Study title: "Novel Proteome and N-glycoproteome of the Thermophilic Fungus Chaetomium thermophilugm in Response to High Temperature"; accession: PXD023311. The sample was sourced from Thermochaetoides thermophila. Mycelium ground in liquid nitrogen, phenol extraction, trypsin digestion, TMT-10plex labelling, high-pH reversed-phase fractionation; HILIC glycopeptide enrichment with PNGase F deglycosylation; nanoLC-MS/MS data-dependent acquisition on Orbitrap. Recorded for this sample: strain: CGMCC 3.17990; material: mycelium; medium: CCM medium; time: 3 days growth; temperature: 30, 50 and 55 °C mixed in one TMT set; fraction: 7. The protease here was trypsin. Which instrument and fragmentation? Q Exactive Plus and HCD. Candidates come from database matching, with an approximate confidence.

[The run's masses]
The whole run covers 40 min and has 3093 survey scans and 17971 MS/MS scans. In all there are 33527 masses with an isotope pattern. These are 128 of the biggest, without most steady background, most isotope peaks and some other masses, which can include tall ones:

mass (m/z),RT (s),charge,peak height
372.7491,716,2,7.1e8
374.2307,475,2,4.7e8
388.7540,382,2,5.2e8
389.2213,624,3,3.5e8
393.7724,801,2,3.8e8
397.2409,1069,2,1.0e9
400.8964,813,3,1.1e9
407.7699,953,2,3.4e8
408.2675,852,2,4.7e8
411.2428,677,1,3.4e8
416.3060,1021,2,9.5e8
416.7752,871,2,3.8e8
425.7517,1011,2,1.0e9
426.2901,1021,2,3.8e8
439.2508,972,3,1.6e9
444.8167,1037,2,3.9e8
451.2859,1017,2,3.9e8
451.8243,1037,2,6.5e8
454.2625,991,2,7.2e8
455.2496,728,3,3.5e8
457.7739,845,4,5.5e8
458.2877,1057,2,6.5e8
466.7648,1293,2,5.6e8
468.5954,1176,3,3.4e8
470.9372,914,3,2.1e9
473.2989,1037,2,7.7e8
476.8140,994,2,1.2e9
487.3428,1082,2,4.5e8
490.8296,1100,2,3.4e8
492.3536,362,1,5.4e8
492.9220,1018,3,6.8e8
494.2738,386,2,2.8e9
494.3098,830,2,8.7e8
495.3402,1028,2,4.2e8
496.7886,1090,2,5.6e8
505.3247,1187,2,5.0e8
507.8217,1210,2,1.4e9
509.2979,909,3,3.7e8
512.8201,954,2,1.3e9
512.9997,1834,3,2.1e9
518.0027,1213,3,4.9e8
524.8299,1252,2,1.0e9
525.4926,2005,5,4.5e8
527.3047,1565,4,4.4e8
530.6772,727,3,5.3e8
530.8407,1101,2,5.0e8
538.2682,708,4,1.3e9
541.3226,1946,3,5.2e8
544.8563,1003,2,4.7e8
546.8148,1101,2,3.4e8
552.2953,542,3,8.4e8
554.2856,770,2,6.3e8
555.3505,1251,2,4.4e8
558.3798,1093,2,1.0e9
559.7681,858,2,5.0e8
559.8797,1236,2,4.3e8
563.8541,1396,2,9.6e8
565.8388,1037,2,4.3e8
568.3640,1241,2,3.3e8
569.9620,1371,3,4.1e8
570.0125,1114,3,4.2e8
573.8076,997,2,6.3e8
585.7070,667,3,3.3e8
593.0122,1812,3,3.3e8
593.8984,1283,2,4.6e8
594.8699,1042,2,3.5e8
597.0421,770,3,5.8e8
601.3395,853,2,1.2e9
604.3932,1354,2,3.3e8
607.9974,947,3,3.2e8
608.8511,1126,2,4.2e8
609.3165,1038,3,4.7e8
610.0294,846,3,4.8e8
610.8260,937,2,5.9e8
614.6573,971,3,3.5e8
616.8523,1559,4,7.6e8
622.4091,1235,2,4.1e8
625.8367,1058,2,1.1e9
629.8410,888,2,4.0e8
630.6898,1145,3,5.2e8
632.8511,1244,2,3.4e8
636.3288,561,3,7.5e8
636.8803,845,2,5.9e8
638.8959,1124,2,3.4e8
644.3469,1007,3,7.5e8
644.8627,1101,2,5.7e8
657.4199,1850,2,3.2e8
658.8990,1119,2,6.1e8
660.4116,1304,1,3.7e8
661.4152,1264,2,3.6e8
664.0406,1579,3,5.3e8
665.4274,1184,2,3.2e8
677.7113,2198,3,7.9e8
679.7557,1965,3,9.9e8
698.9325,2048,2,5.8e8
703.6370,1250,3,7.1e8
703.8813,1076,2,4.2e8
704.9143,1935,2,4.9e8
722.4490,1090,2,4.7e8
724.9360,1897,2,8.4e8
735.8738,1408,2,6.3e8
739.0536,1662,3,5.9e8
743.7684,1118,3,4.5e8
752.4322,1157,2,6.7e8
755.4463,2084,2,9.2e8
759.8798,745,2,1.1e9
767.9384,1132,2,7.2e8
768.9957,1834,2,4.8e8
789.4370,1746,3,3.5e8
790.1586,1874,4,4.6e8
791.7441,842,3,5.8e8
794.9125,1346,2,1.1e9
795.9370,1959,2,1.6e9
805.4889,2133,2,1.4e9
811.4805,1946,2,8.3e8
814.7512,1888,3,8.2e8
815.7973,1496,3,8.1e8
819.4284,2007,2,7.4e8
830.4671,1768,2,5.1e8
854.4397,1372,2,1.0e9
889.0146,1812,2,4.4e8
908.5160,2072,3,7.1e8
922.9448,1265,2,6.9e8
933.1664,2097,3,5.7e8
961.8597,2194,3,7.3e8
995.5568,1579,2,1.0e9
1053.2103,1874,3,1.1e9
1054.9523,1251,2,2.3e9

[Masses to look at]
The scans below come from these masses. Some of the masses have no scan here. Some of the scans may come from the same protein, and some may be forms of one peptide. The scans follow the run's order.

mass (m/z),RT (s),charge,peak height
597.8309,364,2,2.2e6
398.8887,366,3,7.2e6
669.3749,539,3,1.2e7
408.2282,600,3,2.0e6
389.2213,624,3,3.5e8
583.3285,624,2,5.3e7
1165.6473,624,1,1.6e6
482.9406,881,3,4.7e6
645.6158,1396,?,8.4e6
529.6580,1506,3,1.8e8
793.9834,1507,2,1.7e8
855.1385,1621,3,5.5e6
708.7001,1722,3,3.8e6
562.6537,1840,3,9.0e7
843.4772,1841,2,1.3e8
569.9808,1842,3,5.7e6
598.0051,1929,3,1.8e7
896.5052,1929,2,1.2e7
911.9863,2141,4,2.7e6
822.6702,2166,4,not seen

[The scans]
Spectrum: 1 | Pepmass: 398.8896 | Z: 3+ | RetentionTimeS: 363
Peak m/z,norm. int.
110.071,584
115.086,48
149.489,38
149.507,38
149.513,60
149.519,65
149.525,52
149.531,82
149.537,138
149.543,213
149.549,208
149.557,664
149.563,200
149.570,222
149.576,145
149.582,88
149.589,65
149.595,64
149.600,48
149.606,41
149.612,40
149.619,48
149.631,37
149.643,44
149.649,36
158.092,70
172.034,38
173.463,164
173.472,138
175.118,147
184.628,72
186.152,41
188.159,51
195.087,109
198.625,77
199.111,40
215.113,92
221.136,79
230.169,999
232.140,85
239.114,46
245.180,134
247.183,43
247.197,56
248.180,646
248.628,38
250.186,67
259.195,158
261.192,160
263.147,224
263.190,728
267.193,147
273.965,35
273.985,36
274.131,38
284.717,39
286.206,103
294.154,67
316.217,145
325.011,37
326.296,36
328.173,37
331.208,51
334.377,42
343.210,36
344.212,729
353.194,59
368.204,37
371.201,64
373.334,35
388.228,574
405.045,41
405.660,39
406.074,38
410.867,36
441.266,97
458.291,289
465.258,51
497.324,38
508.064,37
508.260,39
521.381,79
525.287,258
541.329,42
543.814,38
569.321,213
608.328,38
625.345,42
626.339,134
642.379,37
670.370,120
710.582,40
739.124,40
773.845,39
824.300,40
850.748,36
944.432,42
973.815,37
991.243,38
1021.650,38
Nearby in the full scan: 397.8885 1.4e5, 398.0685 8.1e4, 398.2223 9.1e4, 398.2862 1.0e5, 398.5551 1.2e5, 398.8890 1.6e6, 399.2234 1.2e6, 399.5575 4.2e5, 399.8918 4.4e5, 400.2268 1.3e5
Suggested sequence: (tmt)-NPQTHGVGR
Conf.: very strong, 99%
Protein: Sorting nexin-3 (CTHT_0011560, G0S0X3, Chaetomium thermophilum)
Annotation: 230.17 -> tag ion, 344.21 -> b1, 110.07 -> imm(H), 388.23 -> y4, 525.29 -> y5, 263.15 -> y5²⁺, 569.32 -> b3, 175.12 -> y1, 316.22 -> a1, 626.34 -> y6, 670.37 -> b4, 441.27 -> b2, 215.11 -> y2-NH3, 232.14 -> y2, 158.09 -> y1-NH3, 294.15 -> int HGV, 371.20 -> y4-NH3, 331.21 -> y3, 541.33 -> a3, 508.26 -> y5-NH3, 608.33 -> y6-H2O, 642.38 -> a4

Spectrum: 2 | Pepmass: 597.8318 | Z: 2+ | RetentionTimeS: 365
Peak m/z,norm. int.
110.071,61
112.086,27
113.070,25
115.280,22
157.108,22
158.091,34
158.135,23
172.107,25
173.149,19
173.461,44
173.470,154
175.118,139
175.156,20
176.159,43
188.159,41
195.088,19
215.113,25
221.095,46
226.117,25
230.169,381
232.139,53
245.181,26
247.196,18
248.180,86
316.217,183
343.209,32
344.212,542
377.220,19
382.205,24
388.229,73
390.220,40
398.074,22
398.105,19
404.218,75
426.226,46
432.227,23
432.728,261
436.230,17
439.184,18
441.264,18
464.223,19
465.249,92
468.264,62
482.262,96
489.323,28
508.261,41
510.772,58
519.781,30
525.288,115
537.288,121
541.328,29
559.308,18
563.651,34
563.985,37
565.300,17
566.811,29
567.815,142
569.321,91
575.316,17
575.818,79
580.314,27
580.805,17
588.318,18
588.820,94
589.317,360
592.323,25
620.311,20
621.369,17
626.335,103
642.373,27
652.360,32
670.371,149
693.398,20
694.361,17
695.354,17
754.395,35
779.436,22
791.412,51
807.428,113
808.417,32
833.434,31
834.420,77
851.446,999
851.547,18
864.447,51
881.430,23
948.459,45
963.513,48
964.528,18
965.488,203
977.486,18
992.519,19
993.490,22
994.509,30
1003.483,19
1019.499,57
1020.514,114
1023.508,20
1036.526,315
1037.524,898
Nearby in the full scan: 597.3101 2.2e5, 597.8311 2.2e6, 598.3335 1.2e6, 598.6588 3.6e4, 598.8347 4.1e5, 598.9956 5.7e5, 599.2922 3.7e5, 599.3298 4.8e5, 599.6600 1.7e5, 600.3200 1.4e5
The same neutral mass as scan 1, in a different charge state and at about the same time. Shared peaks include scan 1's b2, b3, b4, y1, y2, y4, y5 and y6.
Suggested sequence: (tmt)-NPQTHGVGR
Conf.: very strong, 99%
Protein: Sorting nexin-3 (CTHT_0011560, G0S0X3, Chaetomium thermophilum)
Annotation: 851.45 -> y8, 344.21 -> b1, 230.17 -> tag ion, 589.32 -> precursor-NH3²⁺, 432.73 -> b6²⁺, 316.22 -> a1, 670.37 -> b4, 175.12 -> y1, 525.29 -> y5, 807.43 -> b5, 626.34 -> y6, 482.26 -> b7²⁺, 588.82 -> precursor-H2O²⁺, 569.32 -> b3, 834.42 -> y8-NH3, 404.22 -> b5²⁺, 388.23 -> y4, 110.07 -> imm(H), 510.77 -> b8²⁺, 232.14 -> y2, 864.45 -> b6, 963.51 -> b7, 426.23 -> y8²⁺, 508.26 -> y5-NH3, 754.40 -> y7, 158.09 -> y1-NH3, 652.36 -> b4-H2O, 833.43 -> y8-H2O, 541.33 -> a3, 642.37 -> a4, 112.09 -> imm(R-NH3), 215.11 -> y2-NH3, 226.12 -> int PQ, 157.11 -> y1-H2O, 779.44 -> a5, 620.31 -> int PQTHGV, 195.09 -> int HG, 464.22 -> int PQTH, 441.26 -> b2

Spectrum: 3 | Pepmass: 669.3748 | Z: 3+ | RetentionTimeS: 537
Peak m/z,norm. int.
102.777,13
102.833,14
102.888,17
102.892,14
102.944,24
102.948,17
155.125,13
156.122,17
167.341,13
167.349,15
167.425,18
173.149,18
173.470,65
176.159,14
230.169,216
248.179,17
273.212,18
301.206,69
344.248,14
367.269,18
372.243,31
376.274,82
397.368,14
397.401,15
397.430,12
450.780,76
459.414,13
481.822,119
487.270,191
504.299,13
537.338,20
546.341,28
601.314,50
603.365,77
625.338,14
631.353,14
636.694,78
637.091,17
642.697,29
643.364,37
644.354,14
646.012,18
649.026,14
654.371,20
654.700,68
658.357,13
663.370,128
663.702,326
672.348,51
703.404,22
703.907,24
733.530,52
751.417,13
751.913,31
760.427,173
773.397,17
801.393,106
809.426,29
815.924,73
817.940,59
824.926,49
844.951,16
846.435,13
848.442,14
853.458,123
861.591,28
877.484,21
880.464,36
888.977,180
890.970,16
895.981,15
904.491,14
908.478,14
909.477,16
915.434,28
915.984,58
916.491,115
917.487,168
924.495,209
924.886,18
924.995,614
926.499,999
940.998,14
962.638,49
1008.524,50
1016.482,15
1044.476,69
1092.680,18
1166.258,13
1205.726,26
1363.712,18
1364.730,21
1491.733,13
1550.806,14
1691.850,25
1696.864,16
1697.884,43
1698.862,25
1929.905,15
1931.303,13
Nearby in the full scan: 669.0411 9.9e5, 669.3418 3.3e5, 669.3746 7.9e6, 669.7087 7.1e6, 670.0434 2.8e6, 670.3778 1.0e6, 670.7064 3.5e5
Suggested sequence: (tmt)-AADNAENETQK(tmt)K(tmt)
Conf.: very strong, 99%
Protein: Dipeptidyl peptidase 3 (CTHT_0009590, G0S0D1, Chaetomium thermophilum)
Annotation: 663.70 -> precursor-NH3³⁺, 230.17 -> tag ion, 487.27 -> b3, 760.43 -> y9²⁺, 663.37 -> precursor-H2O³⁺, 853.46 -> y11²⁺, 481.82 -> y4²⁺, 801.39 -> b6, 376.27 -> y1, 603.37 -> y6²⁺, 815.92 -> b11²⁺, 1044.48 -> b8, 301.21 -> b1, 817.94 -> y10²⁺, 733.53 -> y2, 672.35 -> b5, 601.31 -> b4, 962.64 -> y4, 751.91 -> y9-NH3²⁺, 372.24 -> b2, 809.43 -> y10-NH3²⁺, 546.34 -> y5²⁺, 915.43 -> b7, 861.59 -> y3, 1205.73 -> y6, 703.91 -> y8²⁺+i, 703.40 -> y8²⁺, 537.34 -> y5-H2O²⁺, 367.27 -> y2²⁺, 273.21 -> a1, 773.40 -> a6, 844.95 -> y11-NH3²⁺, 1016.48 -> a8, 344.25 -> a2, 644.35 -> a5, 751.42 -> y9-H2O²⁺

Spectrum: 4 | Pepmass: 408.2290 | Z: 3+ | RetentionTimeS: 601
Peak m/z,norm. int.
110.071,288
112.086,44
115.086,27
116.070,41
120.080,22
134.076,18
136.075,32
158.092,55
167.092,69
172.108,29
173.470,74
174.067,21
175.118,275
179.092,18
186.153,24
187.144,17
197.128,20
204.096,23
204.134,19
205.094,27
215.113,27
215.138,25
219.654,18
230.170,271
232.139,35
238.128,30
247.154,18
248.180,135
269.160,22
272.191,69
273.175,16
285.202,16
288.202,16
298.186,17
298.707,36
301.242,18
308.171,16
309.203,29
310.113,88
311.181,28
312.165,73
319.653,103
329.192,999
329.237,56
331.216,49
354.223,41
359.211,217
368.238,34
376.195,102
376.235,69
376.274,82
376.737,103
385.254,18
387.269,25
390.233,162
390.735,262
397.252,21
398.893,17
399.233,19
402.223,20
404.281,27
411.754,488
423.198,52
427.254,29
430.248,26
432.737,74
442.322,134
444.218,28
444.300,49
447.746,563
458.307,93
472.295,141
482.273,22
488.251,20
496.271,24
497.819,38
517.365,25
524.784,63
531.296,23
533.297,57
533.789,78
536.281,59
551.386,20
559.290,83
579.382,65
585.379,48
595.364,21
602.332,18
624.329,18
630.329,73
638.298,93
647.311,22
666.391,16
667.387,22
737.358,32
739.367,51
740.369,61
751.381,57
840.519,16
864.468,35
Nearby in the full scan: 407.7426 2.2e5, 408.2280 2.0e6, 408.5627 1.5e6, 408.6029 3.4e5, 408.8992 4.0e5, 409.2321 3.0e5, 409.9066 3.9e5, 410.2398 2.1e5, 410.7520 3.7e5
Suggested sequence: (tmt)-EIIH(cam)DPGR
Conf.: strong, 90%
Protein: 60S ribosomal protein L2-like protein (CTHT_0023090, G0S4P8, Chaetomium thermophilum)
Annotation: 329.19 -> y3, 447.75 -> b5²⁺, 110.07 -> imm(H), 175.12 -> y1, 230.17 -> tag ion, 359.21 -> b1, 390.23 -> b4²⁺, 472.30 -> b2, 319.65 -> y5²⁺, 376.20 -> y6²⁺, 638.30 -> y5, 310.11 -> int H(cam)D, 432.74 -> y7²⁺, 312.17 -> y3-NH3, 524.78 -> b7²⁺, 536.28 -> int IIH(cam)D, 751.38 -> y6, 158.09 -> y1-NH3, 423.20 -> int IH(cam)D, 444.30 -> a2, 331.22 -> a1, 585.38 -> b3, 112.09 -> imm(R-NH3), 232.14 -> y2, 864.47 -> y7, 444.22 -> y4, 311.18 -> y3-H2O, 215.11 -> y2-NH3, 496.27 -> b6²⁺, 402.22 -> precursor-H2O³⁺, 308.17 -> int IH(cam)

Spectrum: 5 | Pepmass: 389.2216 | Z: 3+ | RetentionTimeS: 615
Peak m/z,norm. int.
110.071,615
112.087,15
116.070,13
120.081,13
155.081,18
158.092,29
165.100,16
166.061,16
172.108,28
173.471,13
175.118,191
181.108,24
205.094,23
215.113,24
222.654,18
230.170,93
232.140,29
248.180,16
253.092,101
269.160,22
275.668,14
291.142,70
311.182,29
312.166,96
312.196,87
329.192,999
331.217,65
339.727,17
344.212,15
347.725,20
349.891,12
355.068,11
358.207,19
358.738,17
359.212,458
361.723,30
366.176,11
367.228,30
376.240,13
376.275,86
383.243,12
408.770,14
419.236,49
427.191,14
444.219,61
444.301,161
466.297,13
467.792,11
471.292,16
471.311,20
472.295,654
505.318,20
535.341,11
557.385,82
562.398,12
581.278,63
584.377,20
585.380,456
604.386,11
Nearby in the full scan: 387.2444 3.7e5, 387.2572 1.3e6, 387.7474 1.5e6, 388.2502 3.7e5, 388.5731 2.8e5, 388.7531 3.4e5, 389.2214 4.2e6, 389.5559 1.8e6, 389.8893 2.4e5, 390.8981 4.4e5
Relative to scan 4, the neutral mass is about 57.02 Da lighter. Recurring here: scan 4's b1, b2, b3, y1, y2, y3 and y4. Moved by the same mass, divided by the ion's charge: scan 4's b4²⁺ to 361.72, b5²⁺ to 419.24, y5 to 581.28, y5²⁺ to 291.14.
Suggested sequence: (tmt)-EIIHDPGR
Conf.: very strong, 99%
Protein: 60S ribosomal protein L2-like protein (CTHT_0023090, G0S4P8, Chaetomium thermophilum)
Annotation: 329.19 -> y3, 472.30 -> b2, 110.07 -> imm(H), 359.21 -> b1, 585.38 -> b3, 175.12 -> y1, 444.30 -> a2, 253.09 -> int HD, 312.17 -> y3-NH3, 230.17 -> tag ion, 557.39 -> a3, 291.14 -> y5²⁺, 331.22 -> a1, 581.28 -> y5, 444.22 -> y4, 419.24 -> b5²⁺, 361.72 -> b4²⁺, 311.18 -> y3-H2O, 158.09 -> y1-NH3, 232.14 -> y2, 215.11 -> y2-NH3, 155.08 -> int PG, 165.10 -> y3²⁺, 112.09 -> imm(R-NH3), 427.19 -> y4-NH3, 366.18 -> int IHD

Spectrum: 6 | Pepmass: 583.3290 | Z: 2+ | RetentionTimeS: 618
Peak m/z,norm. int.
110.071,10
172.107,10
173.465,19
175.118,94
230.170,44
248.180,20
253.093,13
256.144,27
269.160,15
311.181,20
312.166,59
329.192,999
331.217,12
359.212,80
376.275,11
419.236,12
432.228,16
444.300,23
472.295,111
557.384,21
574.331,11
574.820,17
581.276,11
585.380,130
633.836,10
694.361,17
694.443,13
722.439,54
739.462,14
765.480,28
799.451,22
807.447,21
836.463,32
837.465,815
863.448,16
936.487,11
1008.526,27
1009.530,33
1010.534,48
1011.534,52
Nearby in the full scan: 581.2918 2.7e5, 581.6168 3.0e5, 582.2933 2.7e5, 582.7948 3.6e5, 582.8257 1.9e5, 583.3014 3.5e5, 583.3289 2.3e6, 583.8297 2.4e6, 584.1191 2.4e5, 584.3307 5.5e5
The same neutral mass as scan 5, at another charge and at about the same time. The peaks in common include scan 5's b1, b2, b3, b5²⁺, y1, y3 and y5.
Suggested sequence: (tmt)-EIIHDPGR
Conf.: very strong, 99%
Protein: 60S ribosomal protein L2-like protein (CTHT_0023090, G0S4P8, Chaetomium thermophilum)
Annotation: 329.19 -> y3, 837.47 -> b5, 585.38 -> b3, 472.30 -> b2, 175.12 -> y1, 359.21 -> b1, 312.17 -> y3-NH3, 722.44 -> b4, 230.17 -> tag ion, 444.30 -> a2, 807.45 -> y7, 557.38 -> a3, 311.18 -> y3-H2O, 574.82 -> precursor-NH3²⁺, 694.36 -> y6, 253.09 -> int HD, 694.44 -> a4, 331.22 -> a1, 419.24 -> b5²⁺, 581.28 -> y5, 110.07 -> imm(H)

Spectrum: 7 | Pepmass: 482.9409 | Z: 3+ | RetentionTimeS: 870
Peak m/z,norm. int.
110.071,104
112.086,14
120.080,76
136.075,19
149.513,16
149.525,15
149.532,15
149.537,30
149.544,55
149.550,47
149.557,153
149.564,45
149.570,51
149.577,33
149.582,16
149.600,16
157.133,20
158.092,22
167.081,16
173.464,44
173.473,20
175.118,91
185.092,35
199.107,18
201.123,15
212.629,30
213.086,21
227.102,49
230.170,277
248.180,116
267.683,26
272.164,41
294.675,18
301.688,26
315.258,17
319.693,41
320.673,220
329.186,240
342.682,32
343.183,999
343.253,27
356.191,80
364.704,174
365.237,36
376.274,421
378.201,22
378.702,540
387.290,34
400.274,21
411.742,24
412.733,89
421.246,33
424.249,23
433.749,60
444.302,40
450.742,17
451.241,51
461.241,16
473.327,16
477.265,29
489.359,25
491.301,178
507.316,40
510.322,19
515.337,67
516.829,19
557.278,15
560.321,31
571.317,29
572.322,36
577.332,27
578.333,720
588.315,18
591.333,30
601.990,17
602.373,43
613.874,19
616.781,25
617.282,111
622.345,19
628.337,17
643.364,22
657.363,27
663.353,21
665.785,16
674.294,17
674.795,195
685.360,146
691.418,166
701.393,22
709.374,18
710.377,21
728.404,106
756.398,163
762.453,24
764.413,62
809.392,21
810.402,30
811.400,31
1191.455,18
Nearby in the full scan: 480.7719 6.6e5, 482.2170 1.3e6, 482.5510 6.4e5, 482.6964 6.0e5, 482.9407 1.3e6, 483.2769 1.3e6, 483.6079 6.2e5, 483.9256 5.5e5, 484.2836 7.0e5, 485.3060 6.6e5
Suggested sequence: (tmt)-H(cam)FNALSDK(tmt)
Conf.: strong, 90%
Protein: Dipeptidyl peptidase 3 (CTHT_0009590, G0S0D1, Chaetomium thermophilum)
Annotation: 343.18 -> b3²⁺, 578.33 -> y3, 378.70 -> b4²⁺, 376.27 -> y1, 230.17 -> tag ion, 491.30 -> y2, 691.42 -> y4, 756.40 -> b4, 685.36 -> b3, 728.40 -> a4, 110.07 -> imm(H), 120.08 -> imm(F), 560.32 -> y3-H2O, 212.63 -> b1²⁺, 571.32 -> b2, 477.27 -> precursor-NH3³⁺, 657.36 -> a3, 762.45 -> y5, 424.25 -> b1, 201.12 -> int LS

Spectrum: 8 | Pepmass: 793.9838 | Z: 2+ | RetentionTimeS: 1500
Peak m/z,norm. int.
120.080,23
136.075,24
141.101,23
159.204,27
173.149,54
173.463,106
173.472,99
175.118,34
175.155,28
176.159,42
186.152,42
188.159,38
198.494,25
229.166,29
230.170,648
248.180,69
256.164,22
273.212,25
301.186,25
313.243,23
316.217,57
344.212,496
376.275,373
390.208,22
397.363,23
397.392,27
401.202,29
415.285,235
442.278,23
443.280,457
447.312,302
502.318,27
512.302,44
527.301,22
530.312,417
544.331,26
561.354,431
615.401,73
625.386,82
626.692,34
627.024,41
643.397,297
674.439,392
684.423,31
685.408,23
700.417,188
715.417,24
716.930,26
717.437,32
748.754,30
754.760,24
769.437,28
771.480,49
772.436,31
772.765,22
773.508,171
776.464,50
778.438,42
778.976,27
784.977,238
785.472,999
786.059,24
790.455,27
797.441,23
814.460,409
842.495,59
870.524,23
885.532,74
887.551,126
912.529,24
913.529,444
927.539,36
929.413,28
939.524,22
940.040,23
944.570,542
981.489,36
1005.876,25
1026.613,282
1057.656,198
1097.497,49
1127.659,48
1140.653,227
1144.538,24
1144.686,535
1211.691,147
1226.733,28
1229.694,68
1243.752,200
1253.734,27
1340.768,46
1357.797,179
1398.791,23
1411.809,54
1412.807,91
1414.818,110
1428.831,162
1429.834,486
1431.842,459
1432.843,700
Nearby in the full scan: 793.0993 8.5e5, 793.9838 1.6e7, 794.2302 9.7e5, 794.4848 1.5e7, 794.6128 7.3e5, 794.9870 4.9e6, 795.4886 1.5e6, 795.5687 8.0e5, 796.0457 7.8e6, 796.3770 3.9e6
Suggested sequence: (tmt)-NVSLGNVLNAK(tmt)
Conf.: very strong, 99%
Protein: Dipeptidyl peptidase 3 (CTHT_0009590, G0S0D1, Chaetomium thermophilum)
Annotation: 785.47 -> precursor-NH3²⁺, 230.17 -> tag ion, 944.57 -> y7, 1144.69 -> y9, 344.21 -> b1, 443.28 -> b2, 913.53 -> b7, 561.35 -> y3, 530.31 -> b3, 814.46 -> b6, 674.44 -> y4, 376.28 -> y1, 447.31 -> y2, 643.40 -> b4, 1026.61 -> b8, 784.98 -> precursor-H2O²⁺, 415.29 -> a2, 1140.65 -> b9, 1243.75 -> y10, 1057.66 -> y8, 700.42 -> b5, 773.51 -> y5, 1211.69 -> b10, 887.55 -> y6, 625.39 -> b4-H2O, 885.53 -> a7, 615.40 -> a4, 316.22 -> a1, 1127.66 -> y9-NH3, 512.30 -> b3-H2O, 927.54 -> y7-NH3, 1226.73 -> y10-NH3, 502.32 -> a3, 544.33 -> y3-NH3, 870.52 -> y6-NH3, 797.44 -> b6-NH3

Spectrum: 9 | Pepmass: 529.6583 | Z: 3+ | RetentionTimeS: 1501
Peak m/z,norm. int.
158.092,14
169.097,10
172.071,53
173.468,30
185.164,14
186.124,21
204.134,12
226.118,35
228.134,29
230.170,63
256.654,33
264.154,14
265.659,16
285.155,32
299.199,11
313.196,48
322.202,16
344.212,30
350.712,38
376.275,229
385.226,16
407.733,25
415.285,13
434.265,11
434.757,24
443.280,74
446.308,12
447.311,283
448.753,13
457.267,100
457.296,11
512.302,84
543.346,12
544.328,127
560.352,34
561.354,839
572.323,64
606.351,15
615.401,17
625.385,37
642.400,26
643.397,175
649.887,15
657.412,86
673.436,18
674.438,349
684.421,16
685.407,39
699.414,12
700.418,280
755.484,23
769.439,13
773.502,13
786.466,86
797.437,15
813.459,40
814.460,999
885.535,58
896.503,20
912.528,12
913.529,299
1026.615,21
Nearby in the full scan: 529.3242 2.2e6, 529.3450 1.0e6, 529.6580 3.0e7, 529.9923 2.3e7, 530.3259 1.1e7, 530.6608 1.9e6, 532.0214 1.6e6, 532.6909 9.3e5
Same neutral mass as scan 8, in a different charge state and at about the same time. The peaks in common include that scan's b6, b7, b8, y1, y2, y3, y4 and y5.
Suggested sequence: (tmt)-NVSLGNVLNAK(tmt)
Conf.: very strong, 99%
Protein: Dipeptidyl peptidase 3 (CTHT_0009590, G0S0D1, Chaetomium thermophilum)
Annotation: 814.46 -> b6, 561.35 -> y3, 674.44 -> y4, 913.53 -> b7, 447.31 -> y2, 700.42 -> b5, 376.28 -> y1, 643.40 -> b4, 544.33 -> y3-NH3, 657.41 -> y4-NH3, 786.47 -> a6, 512.30 -> b3-H2O, 443.28 -> b2, 230.17 -> tag ion, 885.54 -> a7, 172.07 -> int GN, 625.39 -> b4-H2O, 285.16 -> int LGN, 344.21 -> b1, 228.13 -> int LN, 1026.62 -> b8, 896.50 -> b7-NH3, 615.40 -> a4, 797.44 -> b6-NH3, 773.50 -> y5, 415.29 -> a2, 543.35 -> y3-H2O

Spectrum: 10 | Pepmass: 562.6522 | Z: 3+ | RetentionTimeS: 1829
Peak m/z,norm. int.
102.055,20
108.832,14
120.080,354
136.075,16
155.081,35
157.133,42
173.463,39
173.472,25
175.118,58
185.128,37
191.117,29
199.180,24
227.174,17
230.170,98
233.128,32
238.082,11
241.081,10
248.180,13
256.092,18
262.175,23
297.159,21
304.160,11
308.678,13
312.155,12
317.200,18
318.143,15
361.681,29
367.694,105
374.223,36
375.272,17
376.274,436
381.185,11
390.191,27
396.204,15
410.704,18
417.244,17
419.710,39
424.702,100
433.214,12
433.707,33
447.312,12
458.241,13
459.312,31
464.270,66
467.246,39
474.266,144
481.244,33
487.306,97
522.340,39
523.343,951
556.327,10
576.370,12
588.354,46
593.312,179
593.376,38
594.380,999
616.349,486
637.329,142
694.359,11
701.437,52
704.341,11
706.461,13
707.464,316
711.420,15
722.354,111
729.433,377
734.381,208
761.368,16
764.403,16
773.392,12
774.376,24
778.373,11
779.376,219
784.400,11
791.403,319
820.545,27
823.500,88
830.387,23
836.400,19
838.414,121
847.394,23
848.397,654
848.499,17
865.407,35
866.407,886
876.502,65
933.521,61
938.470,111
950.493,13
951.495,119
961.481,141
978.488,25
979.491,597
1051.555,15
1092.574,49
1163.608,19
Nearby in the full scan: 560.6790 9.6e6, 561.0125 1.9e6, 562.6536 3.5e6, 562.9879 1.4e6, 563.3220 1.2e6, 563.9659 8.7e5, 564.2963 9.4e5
Suggested sequence: (tmt)-SFEEGSLLAFK(tmt)
Conf.: very strong, 99%
Protein: Dipeptidyl peptidase 3 (CTHT_0009590, G0S0D1, Chaetomium thermophilum)
Annotation: 594.38 -> y3, 523.34 -> y2, 866.41 -> b6, 848.40 -> b6-H2O, 979.49 -> b7, 376.27 -> y1, 120.08 -> imm(F), 707.46 -> y4, 779.38 -> b5, 593.31 -> b3, 961.48 -> b7-H2O, 838.41 -> a6, 951.50 -> a7, 722.35 -> b4, 230.17 -> tag ion, 464.27 -> b2, 1092.57 -> b8, 157.13 -> int LA-CO, 185.13 -> int LA, 820.55 -> y5, 199.18 -> int LL-CO, 262.18 -> y2²⁺, 102.06 -> imm(E), 1163.61 -> b9, 317.20 -> b1, 227.17 -> int LL, 761.37 -> b5-H2O, 576.37 -> y3-H2O, 704.34 -> b4-H2O, 694.36 -> a4

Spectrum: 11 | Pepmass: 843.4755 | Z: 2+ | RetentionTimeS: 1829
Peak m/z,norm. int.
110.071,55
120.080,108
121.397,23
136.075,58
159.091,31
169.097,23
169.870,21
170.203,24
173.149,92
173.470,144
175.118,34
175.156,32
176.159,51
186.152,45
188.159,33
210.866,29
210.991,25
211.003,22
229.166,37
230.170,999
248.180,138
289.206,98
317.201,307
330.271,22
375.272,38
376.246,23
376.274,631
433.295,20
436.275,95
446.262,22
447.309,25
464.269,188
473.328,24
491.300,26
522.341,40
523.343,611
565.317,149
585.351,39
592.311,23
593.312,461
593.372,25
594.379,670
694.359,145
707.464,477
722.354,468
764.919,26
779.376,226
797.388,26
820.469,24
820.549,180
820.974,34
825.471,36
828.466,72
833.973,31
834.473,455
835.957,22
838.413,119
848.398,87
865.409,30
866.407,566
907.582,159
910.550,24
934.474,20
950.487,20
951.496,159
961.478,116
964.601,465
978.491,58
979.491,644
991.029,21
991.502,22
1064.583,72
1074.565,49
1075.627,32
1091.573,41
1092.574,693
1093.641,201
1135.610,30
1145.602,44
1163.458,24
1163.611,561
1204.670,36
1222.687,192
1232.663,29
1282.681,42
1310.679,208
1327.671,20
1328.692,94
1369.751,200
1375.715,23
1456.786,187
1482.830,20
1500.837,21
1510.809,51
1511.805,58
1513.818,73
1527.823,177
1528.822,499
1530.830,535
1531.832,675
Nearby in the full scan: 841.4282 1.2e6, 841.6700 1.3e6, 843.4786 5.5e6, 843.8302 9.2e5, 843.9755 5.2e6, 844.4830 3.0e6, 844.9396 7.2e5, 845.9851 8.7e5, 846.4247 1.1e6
The same neutral mass as scan 10, at another charge and at about the same time. Recurring here: that scan's b7, b8, b9, y1, y2, y3, y4 and y5.
Suggested sequence: (tmt)-SFEEGSLLAFK(tmt)
Conf.: very strong, 99%
Protein: Dipeptidyl peptidase 3 (CTHT_0009590, G0S0D1, Chaetomium thermophilum)
Annotation: 230.17 -> tag ion, 1092.57 -> b8, 594.38 -> y3, 979.49 -> b7, 376.27 -> y1, 523.34 -> y2, 866.41 -> b6, 1163.61 -> b9, 707.46 -> y4, 722.35 -> b4, 964.60 -> y7, 593.31 -> b3, 834.47 -> precursor-H2O²⁺, 317.20 -> b1, 779.38 -> b5, 1310.68 -> b10, 1093.64 -> y8, 1369.75 -> y10, 1222.69 -> y9, 464.27 -> b2, 820.55 -> y5, 951.50 -> a7, 907.58 -> y6, 565.32 -> a3, 694.36 -> a4, 838.41 -> a6, 961.48 -> b7-H2O, 120.08 -> imm(F), 289.21 -> a1, 436.28 -> a2, 848.40 -> b6-H2O, 1064.58 -> a8, 1074.57 -> b8-H2O, 1145.60 -> b9-H2O, 1282.68 -> a10, 1204.67 -> y9-H2O, 1075.63 -> y8-H2O, 1135.61 -> a9, 446.26 -> b2-H2O

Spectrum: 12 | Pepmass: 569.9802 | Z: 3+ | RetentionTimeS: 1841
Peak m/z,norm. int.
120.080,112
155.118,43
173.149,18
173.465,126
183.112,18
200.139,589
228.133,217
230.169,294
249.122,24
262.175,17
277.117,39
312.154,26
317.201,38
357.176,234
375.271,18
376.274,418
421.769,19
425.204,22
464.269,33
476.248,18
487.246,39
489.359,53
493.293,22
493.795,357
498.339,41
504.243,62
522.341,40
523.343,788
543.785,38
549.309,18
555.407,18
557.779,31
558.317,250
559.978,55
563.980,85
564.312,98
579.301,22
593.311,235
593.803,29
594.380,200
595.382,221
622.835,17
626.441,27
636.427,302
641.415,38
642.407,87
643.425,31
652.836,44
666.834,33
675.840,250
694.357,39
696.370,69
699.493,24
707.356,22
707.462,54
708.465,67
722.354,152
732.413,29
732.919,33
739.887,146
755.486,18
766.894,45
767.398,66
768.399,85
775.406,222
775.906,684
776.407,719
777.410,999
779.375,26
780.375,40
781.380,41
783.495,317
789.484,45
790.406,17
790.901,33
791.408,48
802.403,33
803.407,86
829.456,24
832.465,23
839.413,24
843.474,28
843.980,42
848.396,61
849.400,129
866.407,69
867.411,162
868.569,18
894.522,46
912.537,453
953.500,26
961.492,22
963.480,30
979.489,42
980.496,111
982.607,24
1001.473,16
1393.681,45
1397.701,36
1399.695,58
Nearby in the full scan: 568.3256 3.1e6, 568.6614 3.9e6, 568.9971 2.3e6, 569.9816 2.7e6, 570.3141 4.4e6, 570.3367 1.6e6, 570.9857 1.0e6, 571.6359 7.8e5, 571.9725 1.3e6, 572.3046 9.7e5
Suggested sequence: unassigned

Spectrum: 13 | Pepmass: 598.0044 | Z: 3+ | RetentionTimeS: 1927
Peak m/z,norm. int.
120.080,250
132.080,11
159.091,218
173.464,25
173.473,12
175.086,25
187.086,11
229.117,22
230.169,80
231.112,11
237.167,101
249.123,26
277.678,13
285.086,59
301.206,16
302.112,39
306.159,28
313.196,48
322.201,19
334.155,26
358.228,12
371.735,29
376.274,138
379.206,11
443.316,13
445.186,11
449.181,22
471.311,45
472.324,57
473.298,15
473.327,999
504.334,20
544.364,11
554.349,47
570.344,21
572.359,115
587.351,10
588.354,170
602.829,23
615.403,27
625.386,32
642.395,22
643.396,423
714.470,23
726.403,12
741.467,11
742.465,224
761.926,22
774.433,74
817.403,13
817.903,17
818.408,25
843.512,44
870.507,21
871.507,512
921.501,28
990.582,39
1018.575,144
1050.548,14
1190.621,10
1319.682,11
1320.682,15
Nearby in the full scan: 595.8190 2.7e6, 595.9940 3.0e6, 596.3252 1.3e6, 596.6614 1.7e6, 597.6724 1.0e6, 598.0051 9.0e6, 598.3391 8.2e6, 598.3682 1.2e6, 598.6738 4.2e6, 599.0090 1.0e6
Suggested sequence: (tmt)-AGLTAVEFWDPK(tmt)
Conf.: very strong, 99%
Protein: Dipeptidyl peptidase 3 (CTHT_0009590, G0S0D1, Chaetomium thermophilum)
Annotation: 473.33 -> y2, 871.51 -> b7, 643.40 -> b5, 120.08 -> imm(F), 742.47 -> b6, 159.09 -> imm(W), 588.35 -> y3, 1018.58 -> b8, 376.27 -> y1, 572.36 -> b4, 237.17 -> y2²⁺, 230.17 -> tag ion, 774.43 -> y4, 554.35 -> b4-H2O, 471.31 -> b3, 843.51 -> a7, 990.58 -> a8, 302.11 -> int WD, 625.39 -> b5-H2O, 306.16 -> int FW-CO, 921.50 -> y5, 615.40 -> a5, 334.16 -> int FW, 714.47 -> a6, 229.12 -> int VE, 449.18 -> int FWD, 570.34 -> y3-H2O, 301.21 -> b1, 1320.68 -> b10+i, 1050.55 -> y6, 443.32 -> a3, 358.23 -> b2, 1319.68 -> b10, 544.36 -> a4, 379.21 -> y4-NH3²⁺

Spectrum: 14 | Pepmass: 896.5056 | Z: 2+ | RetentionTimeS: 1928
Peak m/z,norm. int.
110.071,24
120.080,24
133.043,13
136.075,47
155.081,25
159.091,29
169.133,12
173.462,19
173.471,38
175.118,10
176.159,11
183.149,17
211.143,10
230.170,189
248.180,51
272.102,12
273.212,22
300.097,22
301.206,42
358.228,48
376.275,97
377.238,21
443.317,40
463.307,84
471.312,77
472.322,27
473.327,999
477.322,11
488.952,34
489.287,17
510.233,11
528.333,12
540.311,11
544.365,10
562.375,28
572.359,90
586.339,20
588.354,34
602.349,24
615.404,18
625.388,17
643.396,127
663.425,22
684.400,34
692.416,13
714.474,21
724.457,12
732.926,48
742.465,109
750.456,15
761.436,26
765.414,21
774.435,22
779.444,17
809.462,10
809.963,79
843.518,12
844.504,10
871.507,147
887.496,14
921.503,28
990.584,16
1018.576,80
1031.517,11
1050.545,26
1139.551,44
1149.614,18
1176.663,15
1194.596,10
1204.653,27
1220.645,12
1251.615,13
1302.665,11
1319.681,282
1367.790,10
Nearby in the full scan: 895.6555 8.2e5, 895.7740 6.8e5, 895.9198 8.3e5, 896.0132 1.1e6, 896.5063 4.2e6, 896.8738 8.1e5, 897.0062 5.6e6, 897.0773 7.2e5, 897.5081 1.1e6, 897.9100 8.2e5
Same neutral mass as scan 13, at another charge and at about the same time. The peaks in common include that scan's b8, b10, y1, y2, y3, y4, y5 and y6.
Suggested sequence: (tmt)-AGLTAVEFWDPK(tmt)
Conf.: very strong, 99%
Protein: Dipeptidyl peptidase 3 (CTHT_0009590, G0S0D1, Chaetomium thermophilum)
Annotation: 473.33 -> y2, 1319.68 -> b10, 230.17 -> tag ion, 871.51 -> b7, 643.40 -> b5, 742.47 -> b6, 376.28 -> y1, 572.36 -> b4, 1018.58 -> b8, 471.31 -> b3, 358.23 -> b2, 301.21 -> b1, 443.32 -> a3, 588.35 -> y3, 159.09 -> imm(W), 921.50 -> y5, 1204.65 -> b9, 1050.55 -> y6, 120.08 -> imm(F), 273.21 -> a1, 774.44 -> y4, 714.47 -> a6, 1149.61 -> y7, 615.40 -> a5, 625.39 -> b5-H2O, 990.58 -> a8, 1176.66 -> a9, 887.50 -> precursor-H2O²⁺, 724.46 -> b6-H2O, 1220.65 -> y8, 544.37 -> a4

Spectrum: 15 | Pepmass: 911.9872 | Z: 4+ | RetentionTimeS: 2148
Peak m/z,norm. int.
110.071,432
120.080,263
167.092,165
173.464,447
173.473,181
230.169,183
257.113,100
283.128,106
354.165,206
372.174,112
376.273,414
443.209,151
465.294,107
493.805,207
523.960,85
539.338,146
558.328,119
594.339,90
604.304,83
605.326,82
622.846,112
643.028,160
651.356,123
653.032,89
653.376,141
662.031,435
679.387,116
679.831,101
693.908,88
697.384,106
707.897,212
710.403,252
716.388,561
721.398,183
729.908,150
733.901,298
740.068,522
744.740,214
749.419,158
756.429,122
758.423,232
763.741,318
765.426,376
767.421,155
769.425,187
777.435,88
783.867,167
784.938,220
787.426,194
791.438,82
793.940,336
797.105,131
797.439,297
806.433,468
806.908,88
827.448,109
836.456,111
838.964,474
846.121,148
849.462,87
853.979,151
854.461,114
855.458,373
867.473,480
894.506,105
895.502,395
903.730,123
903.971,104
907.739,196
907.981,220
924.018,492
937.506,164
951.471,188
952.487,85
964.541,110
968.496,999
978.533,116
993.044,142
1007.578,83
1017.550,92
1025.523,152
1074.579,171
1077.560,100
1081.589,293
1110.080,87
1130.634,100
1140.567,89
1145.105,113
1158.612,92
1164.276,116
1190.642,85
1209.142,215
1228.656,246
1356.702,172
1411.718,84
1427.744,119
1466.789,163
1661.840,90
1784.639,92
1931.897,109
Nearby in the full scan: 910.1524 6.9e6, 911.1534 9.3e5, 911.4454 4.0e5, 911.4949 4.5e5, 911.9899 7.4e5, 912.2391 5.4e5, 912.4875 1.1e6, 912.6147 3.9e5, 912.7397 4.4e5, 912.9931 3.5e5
Suggested sequence: (tmt)-K(tmt)AGVD(cam)EEGLTAFLHYAAQFLGNSGNYK(tmt)
Conf.: very weak, 35%
Other possibilities: (tmt)-K(tmt)AGVDE(cam)EGLTAFLHYAAQFLGNSGNYK(tmt) - very weak, 30%; something else - very weak, 35%
Protein: Dipeptidyl peptidase 3 (CTHT_0009590, G0S0D1, Chaetomium thermophilum), if the peptide is right
Annotation, taking the likeliest candidate: 968.50 -> y7, 716.39 -> b15³⁺, 740.07 -> b16³⁺, 924.02 -> b13²⁺, 867.47 -> b12²⁺, 806.43 -> b18³⁺, 662.03 -> b14³⁺, 110.07 -> imm(H), 376.27 -> y1, 855.46 -> b19³⁺, 793.94 -> b11²⁺, 763.74 -> b17³⁺, 797.44 -> y5, 1081.59 -> y8, 120.08 -> imm(F), 710.40 -> y4, 1228.66 -> y9, 758.42 -> b10²⁺, 907.98 -> precursor-NH3⁴⁺+i, 784.94 -> b11-H2O²⁺, 1209.14 -> b18²⁺, 707.90 -> b9²⁺, 493.81 -> b5²⁺, 907.74 -> precursor-NH3⁴⁺, 951.47 -> y7-NH3, 230.17 -> tag ion, 1356.70 -> y10, 749.42 -> b10-H2O²⁺, 539.34 -> y2, 653.38 -> y3, 651.36 -> b8²⁺, 558.33 -> b6²⁺, 1427.74 -> y11, 1145.11 -> b17²⁺, 622.85 -> b7²⁺, 1661.84 -> y13

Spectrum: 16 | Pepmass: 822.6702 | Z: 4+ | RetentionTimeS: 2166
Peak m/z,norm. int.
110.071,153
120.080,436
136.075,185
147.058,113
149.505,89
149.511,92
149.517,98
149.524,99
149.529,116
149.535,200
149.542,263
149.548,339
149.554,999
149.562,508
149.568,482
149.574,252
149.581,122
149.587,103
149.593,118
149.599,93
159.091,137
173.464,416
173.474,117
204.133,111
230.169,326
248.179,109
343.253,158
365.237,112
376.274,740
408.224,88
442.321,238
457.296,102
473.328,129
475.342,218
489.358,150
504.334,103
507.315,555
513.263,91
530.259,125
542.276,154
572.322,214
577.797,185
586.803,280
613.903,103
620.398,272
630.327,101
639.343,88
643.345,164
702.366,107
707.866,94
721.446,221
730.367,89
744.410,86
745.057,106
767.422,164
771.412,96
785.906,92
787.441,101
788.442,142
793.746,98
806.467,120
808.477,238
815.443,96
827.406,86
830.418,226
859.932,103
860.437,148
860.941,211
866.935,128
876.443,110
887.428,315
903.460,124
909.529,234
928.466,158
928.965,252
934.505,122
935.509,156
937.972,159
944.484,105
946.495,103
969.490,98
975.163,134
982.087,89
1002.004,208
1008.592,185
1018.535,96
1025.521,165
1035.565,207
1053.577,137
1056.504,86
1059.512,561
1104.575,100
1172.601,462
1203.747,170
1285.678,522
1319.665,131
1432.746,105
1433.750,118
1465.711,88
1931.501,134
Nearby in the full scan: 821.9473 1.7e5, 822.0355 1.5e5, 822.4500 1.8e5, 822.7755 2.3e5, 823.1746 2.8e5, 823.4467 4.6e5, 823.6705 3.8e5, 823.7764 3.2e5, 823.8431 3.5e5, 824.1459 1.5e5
Suggested sequence: unidentified

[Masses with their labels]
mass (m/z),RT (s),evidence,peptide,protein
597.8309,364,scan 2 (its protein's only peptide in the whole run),(tmt)-NPQTHGVGR,Sorting nexin-3 (G0S0X3) (rests on one peptide)
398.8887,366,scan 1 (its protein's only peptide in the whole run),(tmt)-NPQTHGVGR,Sorting nexin-3 (G0S0X3) (rests on one peptide)
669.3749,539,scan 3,(tmt)-AADNAENETQK(tmt)K(tmt),Dipeptidyl peptidase 3 (G0S0D1)
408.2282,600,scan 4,(tmt)-EIIH(cam)DPGR,60S ribosomal protein L2-like protein (G0S4P8)
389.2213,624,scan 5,(tmt)-EIIHDPGR,60S ribosomal protein L2-like protein (G0S4P8)
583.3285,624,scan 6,(tmt)-EIIHDPGR,60S ribosomal protein L2-like protein (G0S4P8)
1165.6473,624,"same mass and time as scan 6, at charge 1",(tmt)-EIIHDPGR,60S ribosomal protein L2-like protein (G0S4P8)
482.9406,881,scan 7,(tmt)-H(cam)FNALSDK(tmt),Dipeptidyl peptidase 3 (G0S0D1)
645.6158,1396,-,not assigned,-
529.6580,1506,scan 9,(tmt)-NVSLGNVLNAK(tmt),Dipeptidyl peptidase 3 (G0S0D1)
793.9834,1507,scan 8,(tmt)-NVSLGNVLNAK(tmt),Dipeptidyl peptidase 3 (G0S0D1)
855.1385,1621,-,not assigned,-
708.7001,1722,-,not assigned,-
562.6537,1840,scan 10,(tmt)-SFEEGSLLAFK(tmt),Dipeptidyl peptidase 3 (G0S0D1)
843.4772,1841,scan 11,(tmt)-SFEEGSLLAFK(tmt),Dipeptidyl peptidase 3 (G0S0D1)
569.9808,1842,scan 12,not assigned,-
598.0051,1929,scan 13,(tmt)-AGLTAVEFWDPK(tmt),Dipeptidyl peptidase 3 (G0S0D1)
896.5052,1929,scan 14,(tmt)-AGLTAVEFWDPK(tmt),Dipeptidyl peptidase 3 (G0S0D1)
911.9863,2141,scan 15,(tmt)-K(tmt)AGVD(cam)EEGLTAFLHYAAQFLGNSGNYK(tmt) (only a guess),"Dipeptidyl peptidase 3 (G0S0D1), if the peptide is right"
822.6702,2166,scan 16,not assigned,-

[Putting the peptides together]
- Scans 3, 7, 8, 9, 10, 11, 13 and 14: 5 peptides of Dipeptidyl peptidase 3 (CTHT_0009590, G0S0D1, Chaetomium thermophilum). These scans cover residues 25-32, 264-275, 283-293, 405-415 and 553-564 of its 717 residues. Scan 15 may belong here too.